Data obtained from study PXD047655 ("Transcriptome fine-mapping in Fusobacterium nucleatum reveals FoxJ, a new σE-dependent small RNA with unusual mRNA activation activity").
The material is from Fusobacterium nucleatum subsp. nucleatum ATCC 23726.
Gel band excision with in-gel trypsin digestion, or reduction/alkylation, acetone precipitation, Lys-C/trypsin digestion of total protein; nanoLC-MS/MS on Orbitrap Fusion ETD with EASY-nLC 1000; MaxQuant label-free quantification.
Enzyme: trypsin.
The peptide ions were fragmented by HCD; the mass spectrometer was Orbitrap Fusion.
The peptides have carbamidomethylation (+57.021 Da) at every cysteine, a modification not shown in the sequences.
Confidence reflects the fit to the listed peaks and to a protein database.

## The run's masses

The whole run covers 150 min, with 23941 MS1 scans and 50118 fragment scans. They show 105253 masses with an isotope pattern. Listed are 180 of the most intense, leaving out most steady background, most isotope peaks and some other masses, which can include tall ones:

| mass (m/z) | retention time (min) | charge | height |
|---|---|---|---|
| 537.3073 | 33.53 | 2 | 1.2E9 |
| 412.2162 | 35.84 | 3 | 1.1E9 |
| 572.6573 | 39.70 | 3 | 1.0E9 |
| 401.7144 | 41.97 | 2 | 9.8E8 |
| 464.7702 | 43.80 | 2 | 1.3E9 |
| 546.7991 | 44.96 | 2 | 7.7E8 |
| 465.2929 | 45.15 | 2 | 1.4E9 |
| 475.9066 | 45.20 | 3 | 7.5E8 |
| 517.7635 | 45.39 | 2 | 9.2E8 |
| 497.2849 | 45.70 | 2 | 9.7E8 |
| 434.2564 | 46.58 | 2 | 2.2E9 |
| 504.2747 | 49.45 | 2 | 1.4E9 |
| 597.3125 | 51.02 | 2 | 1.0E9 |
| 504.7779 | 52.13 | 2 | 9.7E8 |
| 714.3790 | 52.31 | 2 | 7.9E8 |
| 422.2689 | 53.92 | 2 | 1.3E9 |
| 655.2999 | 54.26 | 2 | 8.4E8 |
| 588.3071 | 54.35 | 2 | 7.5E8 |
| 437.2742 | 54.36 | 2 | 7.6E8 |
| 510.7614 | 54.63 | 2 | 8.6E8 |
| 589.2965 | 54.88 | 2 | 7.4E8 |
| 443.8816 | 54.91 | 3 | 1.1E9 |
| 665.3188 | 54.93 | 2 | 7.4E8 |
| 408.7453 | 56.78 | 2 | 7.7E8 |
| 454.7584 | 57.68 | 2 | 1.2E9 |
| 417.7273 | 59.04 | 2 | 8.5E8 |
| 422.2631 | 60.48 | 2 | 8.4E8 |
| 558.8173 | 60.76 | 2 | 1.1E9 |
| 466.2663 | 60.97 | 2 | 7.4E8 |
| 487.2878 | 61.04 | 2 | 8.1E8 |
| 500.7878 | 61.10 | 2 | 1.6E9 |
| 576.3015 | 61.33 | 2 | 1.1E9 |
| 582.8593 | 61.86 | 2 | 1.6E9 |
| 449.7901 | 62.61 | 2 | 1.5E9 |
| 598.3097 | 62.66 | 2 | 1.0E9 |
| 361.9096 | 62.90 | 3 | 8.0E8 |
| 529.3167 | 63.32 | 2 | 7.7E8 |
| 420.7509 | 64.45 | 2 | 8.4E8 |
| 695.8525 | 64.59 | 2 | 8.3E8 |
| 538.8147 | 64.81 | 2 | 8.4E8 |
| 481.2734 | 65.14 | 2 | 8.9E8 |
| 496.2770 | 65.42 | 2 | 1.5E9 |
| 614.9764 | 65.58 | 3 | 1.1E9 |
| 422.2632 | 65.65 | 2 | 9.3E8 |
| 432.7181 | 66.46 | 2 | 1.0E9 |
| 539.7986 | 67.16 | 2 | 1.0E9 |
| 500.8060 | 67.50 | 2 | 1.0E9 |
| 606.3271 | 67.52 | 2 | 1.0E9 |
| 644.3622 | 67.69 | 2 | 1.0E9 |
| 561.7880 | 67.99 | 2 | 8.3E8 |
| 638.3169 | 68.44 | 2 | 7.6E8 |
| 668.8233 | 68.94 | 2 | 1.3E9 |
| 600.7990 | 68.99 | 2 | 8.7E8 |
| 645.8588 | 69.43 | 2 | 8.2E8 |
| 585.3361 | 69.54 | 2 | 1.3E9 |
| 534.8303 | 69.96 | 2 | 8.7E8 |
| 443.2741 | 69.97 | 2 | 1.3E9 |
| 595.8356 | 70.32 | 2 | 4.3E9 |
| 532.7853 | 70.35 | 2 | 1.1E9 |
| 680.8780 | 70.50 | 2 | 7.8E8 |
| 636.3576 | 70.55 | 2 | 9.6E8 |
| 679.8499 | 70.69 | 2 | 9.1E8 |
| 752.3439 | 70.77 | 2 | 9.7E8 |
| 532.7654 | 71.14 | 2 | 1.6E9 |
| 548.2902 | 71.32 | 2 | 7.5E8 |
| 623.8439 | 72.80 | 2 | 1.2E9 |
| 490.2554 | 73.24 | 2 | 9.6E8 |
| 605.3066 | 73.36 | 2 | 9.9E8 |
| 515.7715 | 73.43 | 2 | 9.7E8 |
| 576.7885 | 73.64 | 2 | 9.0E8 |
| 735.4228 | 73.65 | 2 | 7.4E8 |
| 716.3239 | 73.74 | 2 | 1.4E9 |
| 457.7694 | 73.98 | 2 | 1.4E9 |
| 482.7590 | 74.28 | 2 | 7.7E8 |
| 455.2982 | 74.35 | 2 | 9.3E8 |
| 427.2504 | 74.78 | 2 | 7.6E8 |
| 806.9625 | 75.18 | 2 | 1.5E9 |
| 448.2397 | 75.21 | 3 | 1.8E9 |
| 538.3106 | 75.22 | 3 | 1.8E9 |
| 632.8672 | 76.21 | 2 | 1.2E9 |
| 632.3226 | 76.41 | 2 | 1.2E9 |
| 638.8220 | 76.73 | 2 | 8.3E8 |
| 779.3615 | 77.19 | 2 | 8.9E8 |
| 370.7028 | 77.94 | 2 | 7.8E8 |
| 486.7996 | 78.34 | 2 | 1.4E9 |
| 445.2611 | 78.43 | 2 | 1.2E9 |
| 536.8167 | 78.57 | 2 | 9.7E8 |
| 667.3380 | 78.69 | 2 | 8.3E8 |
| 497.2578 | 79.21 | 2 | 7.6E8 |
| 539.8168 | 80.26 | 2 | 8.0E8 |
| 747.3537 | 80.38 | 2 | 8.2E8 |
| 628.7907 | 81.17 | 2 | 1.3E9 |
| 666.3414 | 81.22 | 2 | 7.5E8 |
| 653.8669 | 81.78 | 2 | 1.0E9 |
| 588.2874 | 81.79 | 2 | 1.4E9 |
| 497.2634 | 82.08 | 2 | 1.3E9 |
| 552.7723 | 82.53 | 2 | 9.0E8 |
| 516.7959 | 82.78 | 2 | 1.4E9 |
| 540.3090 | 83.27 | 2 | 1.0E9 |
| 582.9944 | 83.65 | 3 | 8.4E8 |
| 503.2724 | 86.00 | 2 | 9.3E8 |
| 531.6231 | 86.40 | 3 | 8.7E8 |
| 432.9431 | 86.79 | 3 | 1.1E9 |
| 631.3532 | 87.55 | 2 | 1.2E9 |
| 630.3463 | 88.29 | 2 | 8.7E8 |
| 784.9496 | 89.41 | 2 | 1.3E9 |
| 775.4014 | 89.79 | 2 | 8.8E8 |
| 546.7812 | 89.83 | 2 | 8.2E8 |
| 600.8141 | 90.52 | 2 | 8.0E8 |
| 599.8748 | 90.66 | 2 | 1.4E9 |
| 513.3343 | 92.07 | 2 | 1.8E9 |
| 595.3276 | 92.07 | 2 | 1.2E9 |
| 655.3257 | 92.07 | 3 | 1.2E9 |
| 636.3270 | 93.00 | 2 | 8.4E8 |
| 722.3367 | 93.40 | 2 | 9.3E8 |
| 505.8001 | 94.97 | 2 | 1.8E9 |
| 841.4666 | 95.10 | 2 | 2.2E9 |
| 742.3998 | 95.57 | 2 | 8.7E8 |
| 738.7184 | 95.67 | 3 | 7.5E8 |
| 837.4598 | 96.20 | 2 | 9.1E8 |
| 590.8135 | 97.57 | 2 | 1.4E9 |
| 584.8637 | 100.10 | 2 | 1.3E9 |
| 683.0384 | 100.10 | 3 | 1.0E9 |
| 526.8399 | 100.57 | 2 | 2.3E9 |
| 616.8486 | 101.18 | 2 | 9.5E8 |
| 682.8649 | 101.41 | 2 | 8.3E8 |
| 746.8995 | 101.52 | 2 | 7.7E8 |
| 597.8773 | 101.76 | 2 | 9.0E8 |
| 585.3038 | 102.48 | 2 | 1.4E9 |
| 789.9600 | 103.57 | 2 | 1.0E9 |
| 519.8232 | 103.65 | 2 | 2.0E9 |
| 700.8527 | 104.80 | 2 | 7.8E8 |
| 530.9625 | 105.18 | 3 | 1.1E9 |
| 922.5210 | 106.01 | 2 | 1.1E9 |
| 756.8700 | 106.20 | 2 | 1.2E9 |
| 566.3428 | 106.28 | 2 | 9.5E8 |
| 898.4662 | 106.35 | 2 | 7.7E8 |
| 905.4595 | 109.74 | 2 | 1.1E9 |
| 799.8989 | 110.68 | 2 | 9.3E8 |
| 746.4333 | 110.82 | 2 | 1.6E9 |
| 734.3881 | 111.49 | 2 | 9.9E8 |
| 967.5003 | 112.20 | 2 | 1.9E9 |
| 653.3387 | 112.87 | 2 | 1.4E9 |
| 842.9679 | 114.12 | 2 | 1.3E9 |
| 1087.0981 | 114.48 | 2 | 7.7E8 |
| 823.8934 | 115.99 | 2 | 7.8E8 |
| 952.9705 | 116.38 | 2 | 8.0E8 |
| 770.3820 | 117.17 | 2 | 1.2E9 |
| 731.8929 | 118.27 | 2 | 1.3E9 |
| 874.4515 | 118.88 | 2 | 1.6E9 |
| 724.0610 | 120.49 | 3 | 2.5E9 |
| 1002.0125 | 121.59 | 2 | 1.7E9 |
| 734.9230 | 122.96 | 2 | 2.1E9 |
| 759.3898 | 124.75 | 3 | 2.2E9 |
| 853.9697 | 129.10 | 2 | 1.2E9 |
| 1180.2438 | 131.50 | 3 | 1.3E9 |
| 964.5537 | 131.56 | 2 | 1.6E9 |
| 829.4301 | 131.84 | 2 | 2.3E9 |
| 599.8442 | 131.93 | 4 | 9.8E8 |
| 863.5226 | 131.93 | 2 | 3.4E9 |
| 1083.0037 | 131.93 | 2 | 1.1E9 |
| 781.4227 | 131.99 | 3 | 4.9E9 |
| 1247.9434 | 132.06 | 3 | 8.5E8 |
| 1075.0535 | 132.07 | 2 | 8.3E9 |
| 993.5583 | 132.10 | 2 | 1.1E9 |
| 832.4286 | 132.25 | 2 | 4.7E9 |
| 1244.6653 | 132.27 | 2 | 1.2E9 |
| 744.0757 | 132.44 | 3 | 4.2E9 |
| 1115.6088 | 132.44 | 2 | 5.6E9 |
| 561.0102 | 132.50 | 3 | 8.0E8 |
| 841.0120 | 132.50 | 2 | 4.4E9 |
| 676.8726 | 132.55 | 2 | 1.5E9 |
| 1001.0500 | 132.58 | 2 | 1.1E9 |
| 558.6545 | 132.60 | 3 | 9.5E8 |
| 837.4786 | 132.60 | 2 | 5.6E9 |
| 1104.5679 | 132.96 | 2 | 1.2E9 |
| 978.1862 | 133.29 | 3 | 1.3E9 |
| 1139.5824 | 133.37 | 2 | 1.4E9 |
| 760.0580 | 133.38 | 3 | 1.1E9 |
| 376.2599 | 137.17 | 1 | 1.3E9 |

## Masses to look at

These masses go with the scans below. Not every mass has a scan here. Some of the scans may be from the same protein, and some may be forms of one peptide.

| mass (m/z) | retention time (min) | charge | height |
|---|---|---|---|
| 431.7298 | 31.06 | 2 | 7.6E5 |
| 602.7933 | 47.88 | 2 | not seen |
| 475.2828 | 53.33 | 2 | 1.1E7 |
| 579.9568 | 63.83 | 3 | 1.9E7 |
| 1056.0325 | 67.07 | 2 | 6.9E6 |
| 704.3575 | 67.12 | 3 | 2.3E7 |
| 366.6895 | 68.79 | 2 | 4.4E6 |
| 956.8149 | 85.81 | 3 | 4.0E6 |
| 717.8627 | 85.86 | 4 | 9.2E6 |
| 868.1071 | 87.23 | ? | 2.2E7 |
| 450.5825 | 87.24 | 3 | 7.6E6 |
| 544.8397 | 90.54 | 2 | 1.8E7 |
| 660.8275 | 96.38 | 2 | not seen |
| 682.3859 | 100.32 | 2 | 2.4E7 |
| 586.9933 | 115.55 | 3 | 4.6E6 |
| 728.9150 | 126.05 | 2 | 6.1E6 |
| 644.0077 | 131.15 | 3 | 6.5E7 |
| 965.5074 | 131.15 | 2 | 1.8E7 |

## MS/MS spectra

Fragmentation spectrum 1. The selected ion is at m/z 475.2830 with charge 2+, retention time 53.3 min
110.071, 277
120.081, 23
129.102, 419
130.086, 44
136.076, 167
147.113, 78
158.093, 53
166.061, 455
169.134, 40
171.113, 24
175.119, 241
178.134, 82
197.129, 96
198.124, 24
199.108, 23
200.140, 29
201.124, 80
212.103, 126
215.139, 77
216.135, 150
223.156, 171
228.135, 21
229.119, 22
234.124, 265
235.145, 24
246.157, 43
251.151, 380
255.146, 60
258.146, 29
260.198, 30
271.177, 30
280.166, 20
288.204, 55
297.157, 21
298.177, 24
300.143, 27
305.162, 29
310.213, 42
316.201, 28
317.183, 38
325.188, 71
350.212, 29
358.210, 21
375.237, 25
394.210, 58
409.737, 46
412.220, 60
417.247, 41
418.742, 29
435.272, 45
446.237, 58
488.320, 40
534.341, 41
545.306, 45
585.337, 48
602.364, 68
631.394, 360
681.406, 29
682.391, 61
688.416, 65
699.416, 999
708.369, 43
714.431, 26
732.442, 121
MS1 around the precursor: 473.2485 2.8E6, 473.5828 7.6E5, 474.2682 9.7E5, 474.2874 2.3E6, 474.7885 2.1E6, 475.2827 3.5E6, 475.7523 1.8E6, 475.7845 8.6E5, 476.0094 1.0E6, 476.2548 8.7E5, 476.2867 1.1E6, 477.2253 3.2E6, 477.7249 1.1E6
Assignments: 175.119 is y1+, 288.204 is y2+, 375.237 is y3+, 488.320 is y4+, 602.364 is y5+, 699.416 is y6+, 350.212 is y6++, 418.742 is y7++, 251.151 is b2+, 158.093 is y1-NH3+, 271.177 is y2-NH3+, 358.210 is y3-NH3+, 585.337 is y5-NH3+, 681.406 is y6-H2O+, 682.391 is y6-NH3+, 409.737 is y7-H2O++, 223.156 is a2+, 200.140 is internal-NL-CO, 201.124 is internal-LS, 212.103 is internal-PN, 228.135 is internal-NL, 325.188 is internal-PNL, 412.220 is internal-PNLS, 110.071 is immonium H
Call: IHPNLSIR (confidence 99%)
Source protein: ATPase AAA-type core domain-containing protein (HMPREF0397_0949, D5RCL4)
Probable co-eluting peptide: SKTPVIFR [z=2] - 216.135 is b2+, 317.183 is b3+, 435.272 is y3+, 534.341 is y4+, 631.394 is y5+, 732.442 is y6+

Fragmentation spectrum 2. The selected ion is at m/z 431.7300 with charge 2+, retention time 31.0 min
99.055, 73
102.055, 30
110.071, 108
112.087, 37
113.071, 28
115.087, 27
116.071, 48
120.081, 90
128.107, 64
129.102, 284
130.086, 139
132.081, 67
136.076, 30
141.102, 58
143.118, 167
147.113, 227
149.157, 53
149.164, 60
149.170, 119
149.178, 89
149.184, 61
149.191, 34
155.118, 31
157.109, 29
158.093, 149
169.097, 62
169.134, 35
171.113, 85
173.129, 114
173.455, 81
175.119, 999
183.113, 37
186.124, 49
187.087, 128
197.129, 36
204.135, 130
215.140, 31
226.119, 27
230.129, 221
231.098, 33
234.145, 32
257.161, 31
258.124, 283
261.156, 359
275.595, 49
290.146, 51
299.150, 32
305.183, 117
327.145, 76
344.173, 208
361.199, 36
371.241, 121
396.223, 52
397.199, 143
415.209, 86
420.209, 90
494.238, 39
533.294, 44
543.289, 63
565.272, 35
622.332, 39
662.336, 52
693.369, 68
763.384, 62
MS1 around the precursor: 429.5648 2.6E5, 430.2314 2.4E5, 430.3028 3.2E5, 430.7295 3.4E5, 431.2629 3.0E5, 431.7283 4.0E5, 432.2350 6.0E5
Assignments: 147.113 is y1+, 305.183 is y3+, 420.209 is y4+, 533.294 is y5+, 662.336 is y6+, 763.384 is y7+, 129.102 is y1-H2O+, 130.086 is y1-NH3+, 183.113 is b2-H2O+, 173.129 is a2+, 102.055 is immonium E
Call: VTEIDGTK (confidence 90%)
Source protein: Adenylate kinase (adk, Q8RE31)

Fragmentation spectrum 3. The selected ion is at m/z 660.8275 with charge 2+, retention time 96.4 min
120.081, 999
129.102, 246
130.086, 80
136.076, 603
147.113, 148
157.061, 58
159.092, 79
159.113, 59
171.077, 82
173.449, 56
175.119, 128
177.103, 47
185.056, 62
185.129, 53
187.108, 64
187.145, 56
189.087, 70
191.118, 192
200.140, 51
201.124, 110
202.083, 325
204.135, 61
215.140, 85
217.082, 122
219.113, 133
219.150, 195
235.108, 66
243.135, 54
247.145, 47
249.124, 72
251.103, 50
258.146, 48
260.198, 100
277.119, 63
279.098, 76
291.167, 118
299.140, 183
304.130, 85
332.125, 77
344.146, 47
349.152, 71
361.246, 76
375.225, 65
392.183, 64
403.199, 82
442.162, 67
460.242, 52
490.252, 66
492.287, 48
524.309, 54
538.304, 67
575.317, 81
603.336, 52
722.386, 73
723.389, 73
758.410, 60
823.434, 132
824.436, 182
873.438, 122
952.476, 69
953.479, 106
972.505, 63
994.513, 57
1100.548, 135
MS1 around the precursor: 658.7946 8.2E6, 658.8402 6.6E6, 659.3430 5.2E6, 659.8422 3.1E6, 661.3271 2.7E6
Assignments: 147.113 is y1+, 260.198 is y2+, 361.246 is y3+, 524.309 is y4+, 758.410 is y6+, 873.438 is y7+, 972.505 is y8+, 202.083 is b2+, 349.152 is b3+, 129.102 is y1-H2O+, 130.086 is y1-NH3+, 185.056 is b2-NH3+, 332.125 is b3-NH3+, 120.081 is immonium F, 136.076 is immonium Y
Call: SNFVDSFYTLK (confidence 99%)
Source protein: ATPase AAA-type core domain-containing protein (HMPREF0397_0949, D5RCL4)

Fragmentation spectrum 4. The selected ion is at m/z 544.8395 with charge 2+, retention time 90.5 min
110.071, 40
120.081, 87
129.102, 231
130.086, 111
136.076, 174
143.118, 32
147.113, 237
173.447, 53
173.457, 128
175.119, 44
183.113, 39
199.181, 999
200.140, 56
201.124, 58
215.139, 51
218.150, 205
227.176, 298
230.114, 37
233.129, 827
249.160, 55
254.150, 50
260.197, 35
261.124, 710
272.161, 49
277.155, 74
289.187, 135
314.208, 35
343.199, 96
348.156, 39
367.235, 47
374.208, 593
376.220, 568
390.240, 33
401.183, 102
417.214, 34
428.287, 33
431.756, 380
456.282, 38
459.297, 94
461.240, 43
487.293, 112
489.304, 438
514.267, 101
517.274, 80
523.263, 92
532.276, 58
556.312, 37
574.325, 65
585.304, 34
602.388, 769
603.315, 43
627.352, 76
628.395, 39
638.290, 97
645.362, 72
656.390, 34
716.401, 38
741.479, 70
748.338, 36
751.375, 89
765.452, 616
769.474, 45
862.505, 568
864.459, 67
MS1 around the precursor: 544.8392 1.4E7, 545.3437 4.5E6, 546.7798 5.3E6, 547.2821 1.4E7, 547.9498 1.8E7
Assignments: 147.113 is y1+, 218.150 is y2+, 289.187 is y3+, 376.220 is y4+, 489.304 is y5+, 602.388 is y6+, 765.452 is y7+, 862.505 is y8+, 431.756 is y8++, 227.176 is b2+, 487.293 is b4+, 129.102 is y1-H2O+, 130.086 is y1-NH3+, 200.140 is y2-H2O+, 201.124 is y2-NH3+, 272.161 is y3-NH3+, 199.181 is a2+, 459.297 is a4+, 230.114 is internal-SAA, 233.129 is internal-PY-CO, 249.160 is internal-YL-CO, 261.124 is internal-PY, 277.155 is internal-YL, 314.208 is internal-LIS, 343.199 is internal-ISAA, 374.208 is internal-LPY, 390.240 is internal-YLI, 574.325 is internal-PYLIS, 645.362 is internal-PYLISA, 136.076 is immonium Y
Call: ILPYLISAAK (confidence 99%)
Source protein: ATPase AAA-type core domain-containing protein (HMPREF0397_0949, D5RCL4)

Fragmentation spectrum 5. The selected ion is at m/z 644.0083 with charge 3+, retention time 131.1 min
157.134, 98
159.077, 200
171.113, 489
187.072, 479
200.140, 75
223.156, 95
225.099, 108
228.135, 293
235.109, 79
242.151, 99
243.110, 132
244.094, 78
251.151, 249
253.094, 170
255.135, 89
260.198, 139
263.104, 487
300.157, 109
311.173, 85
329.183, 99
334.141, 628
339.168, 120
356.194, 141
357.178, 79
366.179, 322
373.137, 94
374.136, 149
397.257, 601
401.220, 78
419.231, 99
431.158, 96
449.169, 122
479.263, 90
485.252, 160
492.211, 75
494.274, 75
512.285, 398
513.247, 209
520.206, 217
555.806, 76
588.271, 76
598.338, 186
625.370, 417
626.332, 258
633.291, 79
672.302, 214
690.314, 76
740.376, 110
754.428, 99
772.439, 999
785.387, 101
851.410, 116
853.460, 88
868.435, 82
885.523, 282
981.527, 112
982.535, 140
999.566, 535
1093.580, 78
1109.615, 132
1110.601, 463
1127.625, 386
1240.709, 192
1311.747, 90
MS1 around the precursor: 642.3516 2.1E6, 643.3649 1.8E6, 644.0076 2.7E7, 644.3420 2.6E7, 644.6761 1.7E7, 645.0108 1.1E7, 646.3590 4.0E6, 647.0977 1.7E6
Assignments: 260.198 is y2+, 397.257 is y3+, 512.285 is y4+, 625.370 is y5+, 772.439 is y6+, 885.523 is y7+, 999.566 is y8+, 1127.625 is y9+, 1240.709 is y10+, 1311.747 is y11+, 171.113 is b2+, 228.135 is b3+, 357.178 is b4+, 690.314 is b7+, 494.274 is y4-H2O+, 754.428 is y6-H2O+, 982.535 is y8-NH3+, 1109.615 is y9-H2O+, 1110.601 is y9-NH3+, 555.806 is y9-NH3++, 339.168 is b4-H2O+, 672.302 is b7-H2O+, 785.387 is b8-H2O+, 200.140 is a3+, 329.183 is a4+, 159.077 is internal-GE-CO, 187.072 is internal-GE, 223.156 is internal-HL-CO, 225.099 is internal-DH-CO, 235.109 is internal-FD-CO, 242.151 is internal-IQ, 243.110 is internal-QN, 251.151 is internal-HL, 253.094 is internal-DH, 263.104 is internal-FD, 300.157 is internal-LGE, 334.141 is internal-GEF, 356.194 is internal-IQN, 366.179 is internal-LDH, 449.169 is internal-GEFD, 479.263 is internal-LDHL, 513.247 is internal-FLDH
Call: GLGEFDAIQNIFLDHLK (confidence 99%)
Source protein: Cobalt chelatase (CbiK) (cbiK, D5REW9)

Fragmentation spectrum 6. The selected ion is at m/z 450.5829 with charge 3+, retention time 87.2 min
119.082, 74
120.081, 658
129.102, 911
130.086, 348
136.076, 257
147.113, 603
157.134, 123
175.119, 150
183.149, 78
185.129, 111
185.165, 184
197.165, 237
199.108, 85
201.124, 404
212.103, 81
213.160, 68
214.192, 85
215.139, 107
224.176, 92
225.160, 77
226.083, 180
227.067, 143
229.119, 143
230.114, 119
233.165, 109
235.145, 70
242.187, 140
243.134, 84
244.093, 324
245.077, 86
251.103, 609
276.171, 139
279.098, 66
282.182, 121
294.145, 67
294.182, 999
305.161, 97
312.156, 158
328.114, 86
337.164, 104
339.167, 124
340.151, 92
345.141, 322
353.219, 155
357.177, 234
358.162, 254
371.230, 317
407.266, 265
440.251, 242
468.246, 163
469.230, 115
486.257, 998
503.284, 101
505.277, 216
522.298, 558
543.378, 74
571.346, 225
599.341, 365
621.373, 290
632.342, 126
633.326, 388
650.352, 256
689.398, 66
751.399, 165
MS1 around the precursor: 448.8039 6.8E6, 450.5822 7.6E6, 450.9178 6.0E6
Assignments: 147.113 is y1+, 294.182 is y2+, 407.266 is y3+, 522.298 is y4+, 650.352 is y5+, 751.399 is y6+, 242.187 is b2+, 371.230 is b3+, 486.257 is b4+, 599.341 is b5+, 129.102 is y1-H2O+, 130.086 is y1-NH3+, 276.171 is y2-H2O+, 632.342 is y5-H2O+, 633.326 is y5-NH3+, 224.176 is b2-H2O+, 225.160 is b2-NH3+, 353.219 is b3-H2O+, 468.246 is b4-H2O+, 469.230 is b4-NH3+, 214.192 is a2+, 571.346 is a5+, 201.124 is internal-DI-CO, 212.103 is internal-TQ-H2O, 215.139 is internal-IT, 227.067 is internal-ED-H2O, 229.119 is internal-DI, 230.114 is internal-TQ, 243.134 is internal-LE, 244.093 is internal-QD, 245.077 is internal-ED, 340.151 is internal-LED-H2O, 345.141 is internal-TQD, 357.177 is internal-QDI, 358.162 is internal-LED, 120.081 is immonium F
Call: KLEDITQDIFK (confidence 99%)
Source protein: Adenylate kinase (adk, Q8RE31)

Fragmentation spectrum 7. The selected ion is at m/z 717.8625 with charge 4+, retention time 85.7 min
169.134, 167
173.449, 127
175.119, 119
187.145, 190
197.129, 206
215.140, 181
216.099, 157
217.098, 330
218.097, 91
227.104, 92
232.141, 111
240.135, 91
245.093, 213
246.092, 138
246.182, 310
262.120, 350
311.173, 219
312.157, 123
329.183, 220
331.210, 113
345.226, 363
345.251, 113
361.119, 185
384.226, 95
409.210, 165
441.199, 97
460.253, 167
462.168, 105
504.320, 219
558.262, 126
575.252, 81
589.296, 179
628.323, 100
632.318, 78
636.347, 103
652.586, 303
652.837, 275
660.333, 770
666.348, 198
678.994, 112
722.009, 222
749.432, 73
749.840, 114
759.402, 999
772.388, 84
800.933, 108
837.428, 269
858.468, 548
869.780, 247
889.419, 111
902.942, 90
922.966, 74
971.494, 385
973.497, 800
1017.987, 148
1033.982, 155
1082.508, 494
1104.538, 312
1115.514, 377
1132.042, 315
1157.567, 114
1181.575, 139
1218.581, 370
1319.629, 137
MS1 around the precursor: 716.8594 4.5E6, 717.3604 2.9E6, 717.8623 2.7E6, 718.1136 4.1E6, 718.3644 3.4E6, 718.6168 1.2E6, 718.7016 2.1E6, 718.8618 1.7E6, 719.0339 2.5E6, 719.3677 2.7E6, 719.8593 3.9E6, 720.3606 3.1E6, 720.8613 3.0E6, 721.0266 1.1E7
Assignments: 246.182 is y2+, 345.251 is y3+, 1104.538 is y10+, 800.933 is y14++, 922.966 is y16++, 971.494 is y17++, 1157.567 is y20++, 837.428 is y22+++, 628.323 is y22++++, 869.780 is y23+++, 652.586 is y23++++, 262.120 is b2+, 245.093 is b2-NH3+, 652.837 is y23++++ iso1
Call: FNPPVDEKPEDLVQRADDTEEVVVK (confidence 90%)
Source protein: Adenylate kinase (adk, Q8RE31)

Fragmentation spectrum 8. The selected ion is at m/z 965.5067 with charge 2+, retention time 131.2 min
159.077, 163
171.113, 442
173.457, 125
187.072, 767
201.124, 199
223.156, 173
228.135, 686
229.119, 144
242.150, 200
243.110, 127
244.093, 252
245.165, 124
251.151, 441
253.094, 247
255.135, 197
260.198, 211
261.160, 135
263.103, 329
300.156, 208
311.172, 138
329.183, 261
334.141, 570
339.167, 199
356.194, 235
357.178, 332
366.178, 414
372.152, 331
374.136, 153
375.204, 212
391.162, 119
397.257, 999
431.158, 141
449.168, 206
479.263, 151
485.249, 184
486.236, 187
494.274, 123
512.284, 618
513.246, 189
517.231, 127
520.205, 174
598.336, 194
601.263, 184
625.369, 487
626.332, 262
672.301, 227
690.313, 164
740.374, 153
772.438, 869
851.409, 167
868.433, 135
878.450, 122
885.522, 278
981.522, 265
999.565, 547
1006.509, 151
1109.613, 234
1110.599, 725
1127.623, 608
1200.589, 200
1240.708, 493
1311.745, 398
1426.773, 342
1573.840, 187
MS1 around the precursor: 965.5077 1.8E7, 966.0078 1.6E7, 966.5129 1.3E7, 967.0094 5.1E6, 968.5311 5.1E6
The same neutral mass as scan 5, at another charge and at about the same time. Shared peaks include that scan's y4+, y5+, y6+, y7+, y8+, y9+, y10+ and y11+.
Assignments: 260.198 is y2+, 397.257 is y3+, 512.284 is y4+, 625.369 is y5+, 772.438 is y6+, 885.522 is y7+, 999.565 is y8+, 1127.623 is y9+, 1240.708 is y10+, 1311.745 is y11+, 1426.773 is y12+, 1573.840 is y13+, 171.113 is b2+, 228.135 is b3+, 357.178 is b4+, 690.313 is b7+, 494.274 is y4-H2O+, 1109.613 is y9-H2O+, 1110.599 is y9-NH3+, 339.167 is b4-H2O+, 486.236 is b5-H2O+, 601.263 is b6-H2O+, 672.301 is b7-H2O+, 329.183 is a4+, 159.077 is internal-GE-CO, 187.072 is internal-GE, 201.124 is internal-LD-CO, 223.156 is internal-HL-CO, 229.119 is internal-LD, 242.150 is internal-IQ, 243.110 is internal-QN, 251.151 is internal-HL, 253.094 is internal-DH, 261.160 is internal-IF, 263.103 is internal-FD, 300.156 is internal-LGE, 334.141 is internal-GEF, 356.194 is internal-IQN, 366.178 is internal-LDH, 375.204 is internal-NIF, 449.168 is internal-GEFD, 479.263 is internal-LDHL, 513.246 is internal-FLDH
Call: GLGEFDAIQNIFLDHLK (confidence 99%)
Source protein: Cobalt chelatase (CbiK) (cbiK, D5REW9)
Probable co-eluting peptide: NEQILFFQAVDEMMGHQYANVQQR [z=3] - 244.093 is b2+, 372.152 is b3+, 878.450 is y7+, 1006.509 is y8+, 1200.589 is y10+

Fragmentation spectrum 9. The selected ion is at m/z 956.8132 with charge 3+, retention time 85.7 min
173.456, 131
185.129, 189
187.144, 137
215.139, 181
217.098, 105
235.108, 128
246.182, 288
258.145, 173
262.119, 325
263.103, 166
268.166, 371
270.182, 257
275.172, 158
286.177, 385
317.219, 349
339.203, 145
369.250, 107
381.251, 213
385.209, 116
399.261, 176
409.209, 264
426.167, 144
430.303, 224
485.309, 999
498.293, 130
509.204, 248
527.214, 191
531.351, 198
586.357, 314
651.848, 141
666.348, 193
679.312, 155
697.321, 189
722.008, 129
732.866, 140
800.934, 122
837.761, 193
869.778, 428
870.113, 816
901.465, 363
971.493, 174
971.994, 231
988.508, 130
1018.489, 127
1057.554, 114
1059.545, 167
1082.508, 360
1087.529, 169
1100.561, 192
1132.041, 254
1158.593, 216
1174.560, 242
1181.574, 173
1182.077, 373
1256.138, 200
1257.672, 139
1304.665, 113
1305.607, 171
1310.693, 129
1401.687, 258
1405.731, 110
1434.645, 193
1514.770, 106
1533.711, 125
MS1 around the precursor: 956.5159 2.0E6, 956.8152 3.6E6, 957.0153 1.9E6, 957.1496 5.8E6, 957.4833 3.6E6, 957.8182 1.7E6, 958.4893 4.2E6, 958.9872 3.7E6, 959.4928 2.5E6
The same neutral mass as scan 7, at another charge and at about the same time. Shared peaks include that scan's b2+, y2+, y14++, y17++ and y23+++.
Assignments: 246.182 is y2+, 800.934 is y14++, 971.493 is y17++, 869.778 is y23+++, 262.119 is b2+, 901.465 is y8-NH3+, 1087.529 is y10-NH3+, 870.113 is y23+++ iso1, 971.994 is y17++ iso1
Call: FNPPVDEKPEDLVQRADDTEEVVVK (confidence 60%)
Source protein: Adenylate kinase (adk, Q8RE31), if the peptide is right

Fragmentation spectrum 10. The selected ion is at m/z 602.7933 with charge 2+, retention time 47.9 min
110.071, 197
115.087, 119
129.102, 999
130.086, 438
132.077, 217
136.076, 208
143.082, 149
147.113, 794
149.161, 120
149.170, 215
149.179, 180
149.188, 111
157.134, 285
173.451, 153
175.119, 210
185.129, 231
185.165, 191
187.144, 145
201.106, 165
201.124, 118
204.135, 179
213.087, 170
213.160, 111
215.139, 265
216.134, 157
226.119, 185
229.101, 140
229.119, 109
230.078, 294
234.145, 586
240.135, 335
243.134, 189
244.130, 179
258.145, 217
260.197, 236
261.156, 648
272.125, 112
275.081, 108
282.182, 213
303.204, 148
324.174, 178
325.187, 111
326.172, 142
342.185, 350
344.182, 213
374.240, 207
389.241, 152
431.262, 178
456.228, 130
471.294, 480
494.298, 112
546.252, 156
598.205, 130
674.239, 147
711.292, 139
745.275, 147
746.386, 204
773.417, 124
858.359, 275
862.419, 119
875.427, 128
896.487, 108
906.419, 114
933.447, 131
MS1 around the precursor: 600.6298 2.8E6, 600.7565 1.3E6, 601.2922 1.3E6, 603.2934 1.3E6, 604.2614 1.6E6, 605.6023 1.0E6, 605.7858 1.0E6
Assignments: 147.113 is y1+, 234.145 is y2+, 494.298 is y4+, 746.386 is y6+, 906.419 is y7+, 546.252 is y9++, 185.129 is b2+, 711.292 is b6+, 858.359 is b7+, 129.102 is y1-H2O+, 130.086 is y1-NH3+, 216.134 is y2-H2O+, 157.134 is a2+, 110.071 is immonium H
Call: IANCHDFISK (confidence 99%)
Source protein: ABC transporter, ATP-binding protein (HMPREF0397_0258, D5RAM3)

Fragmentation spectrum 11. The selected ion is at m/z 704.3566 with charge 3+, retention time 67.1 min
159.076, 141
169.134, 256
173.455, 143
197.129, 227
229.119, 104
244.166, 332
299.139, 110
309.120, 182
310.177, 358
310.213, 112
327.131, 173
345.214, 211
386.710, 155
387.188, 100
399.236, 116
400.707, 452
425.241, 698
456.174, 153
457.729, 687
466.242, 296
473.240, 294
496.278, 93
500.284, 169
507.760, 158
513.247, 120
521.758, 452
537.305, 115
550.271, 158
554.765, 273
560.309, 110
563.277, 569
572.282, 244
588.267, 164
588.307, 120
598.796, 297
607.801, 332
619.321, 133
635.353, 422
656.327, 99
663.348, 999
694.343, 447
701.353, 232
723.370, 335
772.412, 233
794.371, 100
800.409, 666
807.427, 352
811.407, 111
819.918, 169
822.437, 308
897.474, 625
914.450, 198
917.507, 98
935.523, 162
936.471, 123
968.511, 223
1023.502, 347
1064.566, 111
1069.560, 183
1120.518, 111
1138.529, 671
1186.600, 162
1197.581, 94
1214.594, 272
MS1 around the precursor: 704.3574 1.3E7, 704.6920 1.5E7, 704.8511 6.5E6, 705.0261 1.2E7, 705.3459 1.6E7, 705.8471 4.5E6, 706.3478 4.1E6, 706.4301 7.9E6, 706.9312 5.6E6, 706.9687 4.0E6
Assignments: 310.177 is y2+, 473.240 is y3+, 588.267 is y4+, 701.353 is y5+, 897.474 is y7+, 968.511 is y8+, 1069.560 is y9+, 399.236 is b3+, 500.284 is b4+, 663.348 is b5+, 800.409 is b6+, 400.707 is b6++, 914.450 is b7+, 457.729 is b7++, 521.758 is b8++, 572.282 is b9++, 1214.594 is b10+, 607.801 is b10++, 656.327 is b11++, 819.918 is b14++, 513.247 is b8-NH3++, 563.277 is b9-H2O++, 598.796 is b10-H2O++, 811.407 is b14-NH3++, 635.353 is a5+, 772.412 is a6+, 1186.600 is a10+, 169.134 is internal-PV-CO, 197.129 is internal-PV, 229.119 is internal-LD, 310.213 is internal-PVL, 425.241 is internal-PVLD, 588.307 is internal-PVLDY
Call: RLETYHNQTAPVLDYYK (confidence 99%)
Source protein: Adenylate kinase (adk, Q8RE31)
Probable co-eluting peptide: TGIDSELGYETPK [z=2] - 159.076 is b2+, 244.166 is y2+, 345.214 is y3+, 387.188 is b4+, 694.343 is y6+, 807.427 is y7+, 936.471 is y8+, 1023.502 is y9+, 1138.529 is y10+

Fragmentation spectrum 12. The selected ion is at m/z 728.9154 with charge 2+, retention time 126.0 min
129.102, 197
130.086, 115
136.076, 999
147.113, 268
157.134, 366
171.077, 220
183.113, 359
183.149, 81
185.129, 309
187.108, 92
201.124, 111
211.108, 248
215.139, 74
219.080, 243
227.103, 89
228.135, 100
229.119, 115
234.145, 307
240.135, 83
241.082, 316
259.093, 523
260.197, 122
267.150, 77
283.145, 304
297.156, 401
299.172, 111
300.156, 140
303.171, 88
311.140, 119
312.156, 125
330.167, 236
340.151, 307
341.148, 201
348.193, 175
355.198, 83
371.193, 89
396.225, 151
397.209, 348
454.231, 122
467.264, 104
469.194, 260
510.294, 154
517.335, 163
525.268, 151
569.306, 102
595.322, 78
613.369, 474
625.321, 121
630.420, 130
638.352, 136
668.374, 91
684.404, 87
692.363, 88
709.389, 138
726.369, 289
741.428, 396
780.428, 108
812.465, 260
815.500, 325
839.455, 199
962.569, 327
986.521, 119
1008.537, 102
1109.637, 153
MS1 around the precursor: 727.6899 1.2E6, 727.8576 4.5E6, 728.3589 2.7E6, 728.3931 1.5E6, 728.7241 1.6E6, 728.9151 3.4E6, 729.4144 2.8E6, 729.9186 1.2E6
Assignments: 147.113 is y1+, 260.197 is y2+, 517.335 is y5+, 630.420 is y6+, 815.500 is y8+, 962.569 is y9+, 1109.637 is y10+, 185.129 is b2+, 348.193 is b3+, 129.102 is y1-H2O+, 130.086 is y1-NH3+, 157.134 is a2+, 299.172 is internal-GQL, 136.076 is immonium Y
Call: ALYFFGQLGSIIK (confidence 99%)
Source protein: ATPase AAA-type core domain-containing protein (HMPREF0397_0949, D5RCL4)

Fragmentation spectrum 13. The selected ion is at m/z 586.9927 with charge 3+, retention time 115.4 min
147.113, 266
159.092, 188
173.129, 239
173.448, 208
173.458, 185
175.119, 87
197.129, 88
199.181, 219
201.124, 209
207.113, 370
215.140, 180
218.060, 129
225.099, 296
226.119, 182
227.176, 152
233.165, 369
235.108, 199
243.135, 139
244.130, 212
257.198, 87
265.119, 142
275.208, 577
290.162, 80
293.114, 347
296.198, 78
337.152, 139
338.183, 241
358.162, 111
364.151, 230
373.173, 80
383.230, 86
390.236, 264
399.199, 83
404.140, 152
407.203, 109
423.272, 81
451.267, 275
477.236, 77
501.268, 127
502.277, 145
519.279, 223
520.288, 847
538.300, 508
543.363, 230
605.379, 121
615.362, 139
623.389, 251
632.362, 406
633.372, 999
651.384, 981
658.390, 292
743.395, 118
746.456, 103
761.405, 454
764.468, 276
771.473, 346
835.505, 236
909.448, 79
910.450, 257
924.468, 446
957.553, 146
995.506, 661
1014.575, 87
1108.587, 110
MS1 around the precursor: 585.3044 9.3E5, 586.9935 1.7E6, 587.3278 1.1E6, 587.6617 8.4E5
Assignments: 147.113 is y1+, 275.208 is y2+, 390.236 is y3+, 519.279 is y4+, 632.362 is y5+, 761.405 is y6+, 924.468 is y7+, 995.506 is y8+, 1108.587 is y9+, 225.099 is b2+, 338.183 is b3+, 451.267 is b4+, 538.300 is b5+, 651.384 is b6+, 764.468 is b7+, 835.505 is b8+, 257.198 is y2-H2O+, 501.268 is y4-H2O+, 743.395 is y6-H2O+, 520.288 is b5-H2O+, 633.372 is b6-H2O+, 746.456 is b7-H2O+, 423.272 is a4+, 623.389 is a6+, 173.129 is internal-SL-CO, 199.181 is internal-LL-CO, 201.124 is internal-SL, 207.113 is internal-AY-CO, 215.140 is internal-EI-CO, 227.176 is internal-LL, 235.108 is internal-AY, 243.135 is internal-EI, 244.130 is internal-DK, 265.119 is internal-YE-CO, 293.114 is internal-YE, 358.162 is internal-IED, 364.151 is internal-AYE, 373.173 is internal-EDK, 477.236 is internal-IAYE
Call: HSLLSLIAYEIEDKK (confidence 99%)
Source protein: ATPase AAA-type core domain-containing protein (HMPREF0397_0949, D5RCL4)

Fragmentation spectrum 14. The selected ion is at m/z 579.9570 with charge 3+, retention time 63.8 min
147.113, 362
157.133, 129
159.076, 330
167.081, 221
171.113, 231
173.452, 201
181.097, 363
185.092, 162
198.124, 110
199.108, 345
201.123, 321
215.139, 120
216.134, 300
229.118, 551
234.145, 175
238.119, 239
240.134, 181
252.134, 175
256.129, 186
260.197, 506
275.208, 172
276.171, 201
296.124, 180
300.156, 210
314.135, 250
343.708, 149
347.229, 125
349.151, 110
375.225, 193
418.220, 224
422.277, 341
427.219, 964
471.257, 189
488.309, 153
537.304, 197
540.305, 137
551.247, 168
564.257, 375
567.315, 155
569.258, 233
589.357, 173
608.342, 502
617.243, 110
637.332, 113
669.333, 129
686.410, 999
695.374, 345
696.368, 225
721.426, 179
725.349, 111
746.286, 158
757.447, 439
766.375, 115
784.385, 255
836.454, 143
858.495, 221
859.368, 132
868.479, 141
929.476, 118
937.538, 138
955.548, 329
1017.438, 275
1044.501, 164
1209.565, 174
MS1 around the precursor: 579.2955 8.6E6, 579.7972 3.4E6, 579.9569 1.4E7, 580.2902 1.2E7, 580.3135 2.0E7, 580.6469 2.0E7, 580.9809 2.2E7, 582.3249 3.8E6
Assignments: 147.113 is y1+, 275.208 is y2+, 422.277 is y3+, 537.304 is y4+, 608.342 is y5+, 721.426 is y6+, 836.454 is y7+, 1209.565 is y10+, 669.333 is y11++, 159.076 is b2+, 1017.438 is b9+
Call: SAIEKDEEDIADFKK (confidence 99%)
Source protein: Cobalt chelatase (CbiK) (cbiK, D5REW9)

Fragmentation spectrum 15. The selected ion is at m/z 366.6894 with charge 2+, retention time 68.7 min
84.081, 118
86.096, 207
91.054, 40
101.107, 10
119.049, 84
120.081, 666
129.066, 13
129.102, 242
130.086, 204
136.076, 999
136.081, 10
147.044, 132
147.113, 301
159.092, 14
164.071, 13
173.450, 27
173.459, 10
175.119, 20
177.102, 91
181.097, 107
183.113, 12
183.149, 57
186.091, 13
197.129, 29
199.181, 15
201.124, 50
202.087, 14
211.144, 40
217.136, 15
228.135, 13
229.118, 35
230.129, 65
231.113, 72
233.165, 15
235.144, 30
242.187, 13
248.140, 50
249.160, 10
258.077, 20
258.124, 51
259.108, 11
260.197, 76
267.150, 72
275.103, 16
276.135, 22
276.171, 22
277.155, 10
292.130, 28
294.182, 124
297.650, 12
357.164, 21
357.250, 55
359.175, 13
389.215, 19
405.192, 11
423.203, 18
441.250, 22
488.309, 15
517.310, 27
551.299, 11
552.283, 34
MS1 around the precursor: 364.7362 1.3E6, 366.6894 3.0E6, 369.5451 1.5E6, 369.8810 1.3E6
Assignments: no ion series assigned
Call: none found

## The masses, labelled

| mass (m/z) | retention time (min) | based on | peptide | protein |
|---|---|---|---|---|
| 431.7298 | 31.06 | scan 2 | VTEIDGTK | adk |
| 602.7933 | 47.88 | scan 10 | IANCHDFISK | ABC transporter, ATP-binding protein (D5RAM3) |
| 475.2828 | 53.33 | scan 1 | IHPNLSIR | ATPase AAA-type core domain-containing protein (D5RCL4) |
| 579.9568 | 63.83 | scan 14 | SAIEKDEEDIADFKK | cbiK |
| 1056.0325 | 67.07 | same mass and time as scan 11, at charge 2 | RLETYHNQTAPVLDYYK | adk |
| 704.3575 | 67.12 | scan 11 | RLETYHNQTAPVLDYYK | adk |
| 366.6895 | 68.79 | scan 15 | not assigned | - |
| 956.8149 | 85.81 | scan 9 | FNPPVDEKPEDLVQRADDTEEVVVK (uncertain) | adk, if the peptide is right |
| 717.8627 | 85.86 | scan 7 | FNPPVDEKPEDLVQRADDTEEVVVK | adk |
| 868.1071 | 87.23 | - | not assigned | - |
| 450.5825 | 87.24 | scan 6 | KLEDITQDIFK | adk |
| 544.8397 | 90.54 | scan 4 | ILPYLISAAK | ATPase AAA-type core domain-containing protein (D5RCL4) |
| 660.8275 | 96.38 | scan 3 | SNFVDSFYTLK | ATPase AAA-type core domain-containing protein (D5RCL4) |
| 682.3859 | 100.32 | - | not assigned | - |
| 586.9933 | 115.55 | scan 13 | HSLLSLIAYEIEDKK | ATPase AAA-type core domain-containing protein (D5RCL4) |
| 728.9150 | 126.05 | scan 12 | ALYFFGQLGSIIK | ATPase AAA-type core domain-containing protein (D5RCL4) |
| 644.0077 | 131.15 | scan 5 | GLGEFDAIQNIFLDHLK | cbiK |
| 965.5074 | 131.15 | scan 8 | GLGEFDAIQNIFLDHLK | cbiK |

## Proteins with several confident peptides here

- Scans 1, 3, 4, 12 and 13: 5 peptides of ATPase AAA-type core domain-containing protein (HMPREF0397_0949, D5RCL4). These scans cover residues 42-52, 82-94, 192-206, 324-333 and 408-415 of its 441 residues.
- Scans 2, 6, 7 and 11: 4 peptides of Adenylate kinase (adk, Q8RE31). These scans cover residues 144-185 and 190-208 of its 211 residues. Scan 9 may belong here too.
- Scans 5, 8 and 14: 2 peptides of Cobalt chelatase (CbiK) (cbiK, D5REW9). These scans cover residues 245-276 of its 283 residues.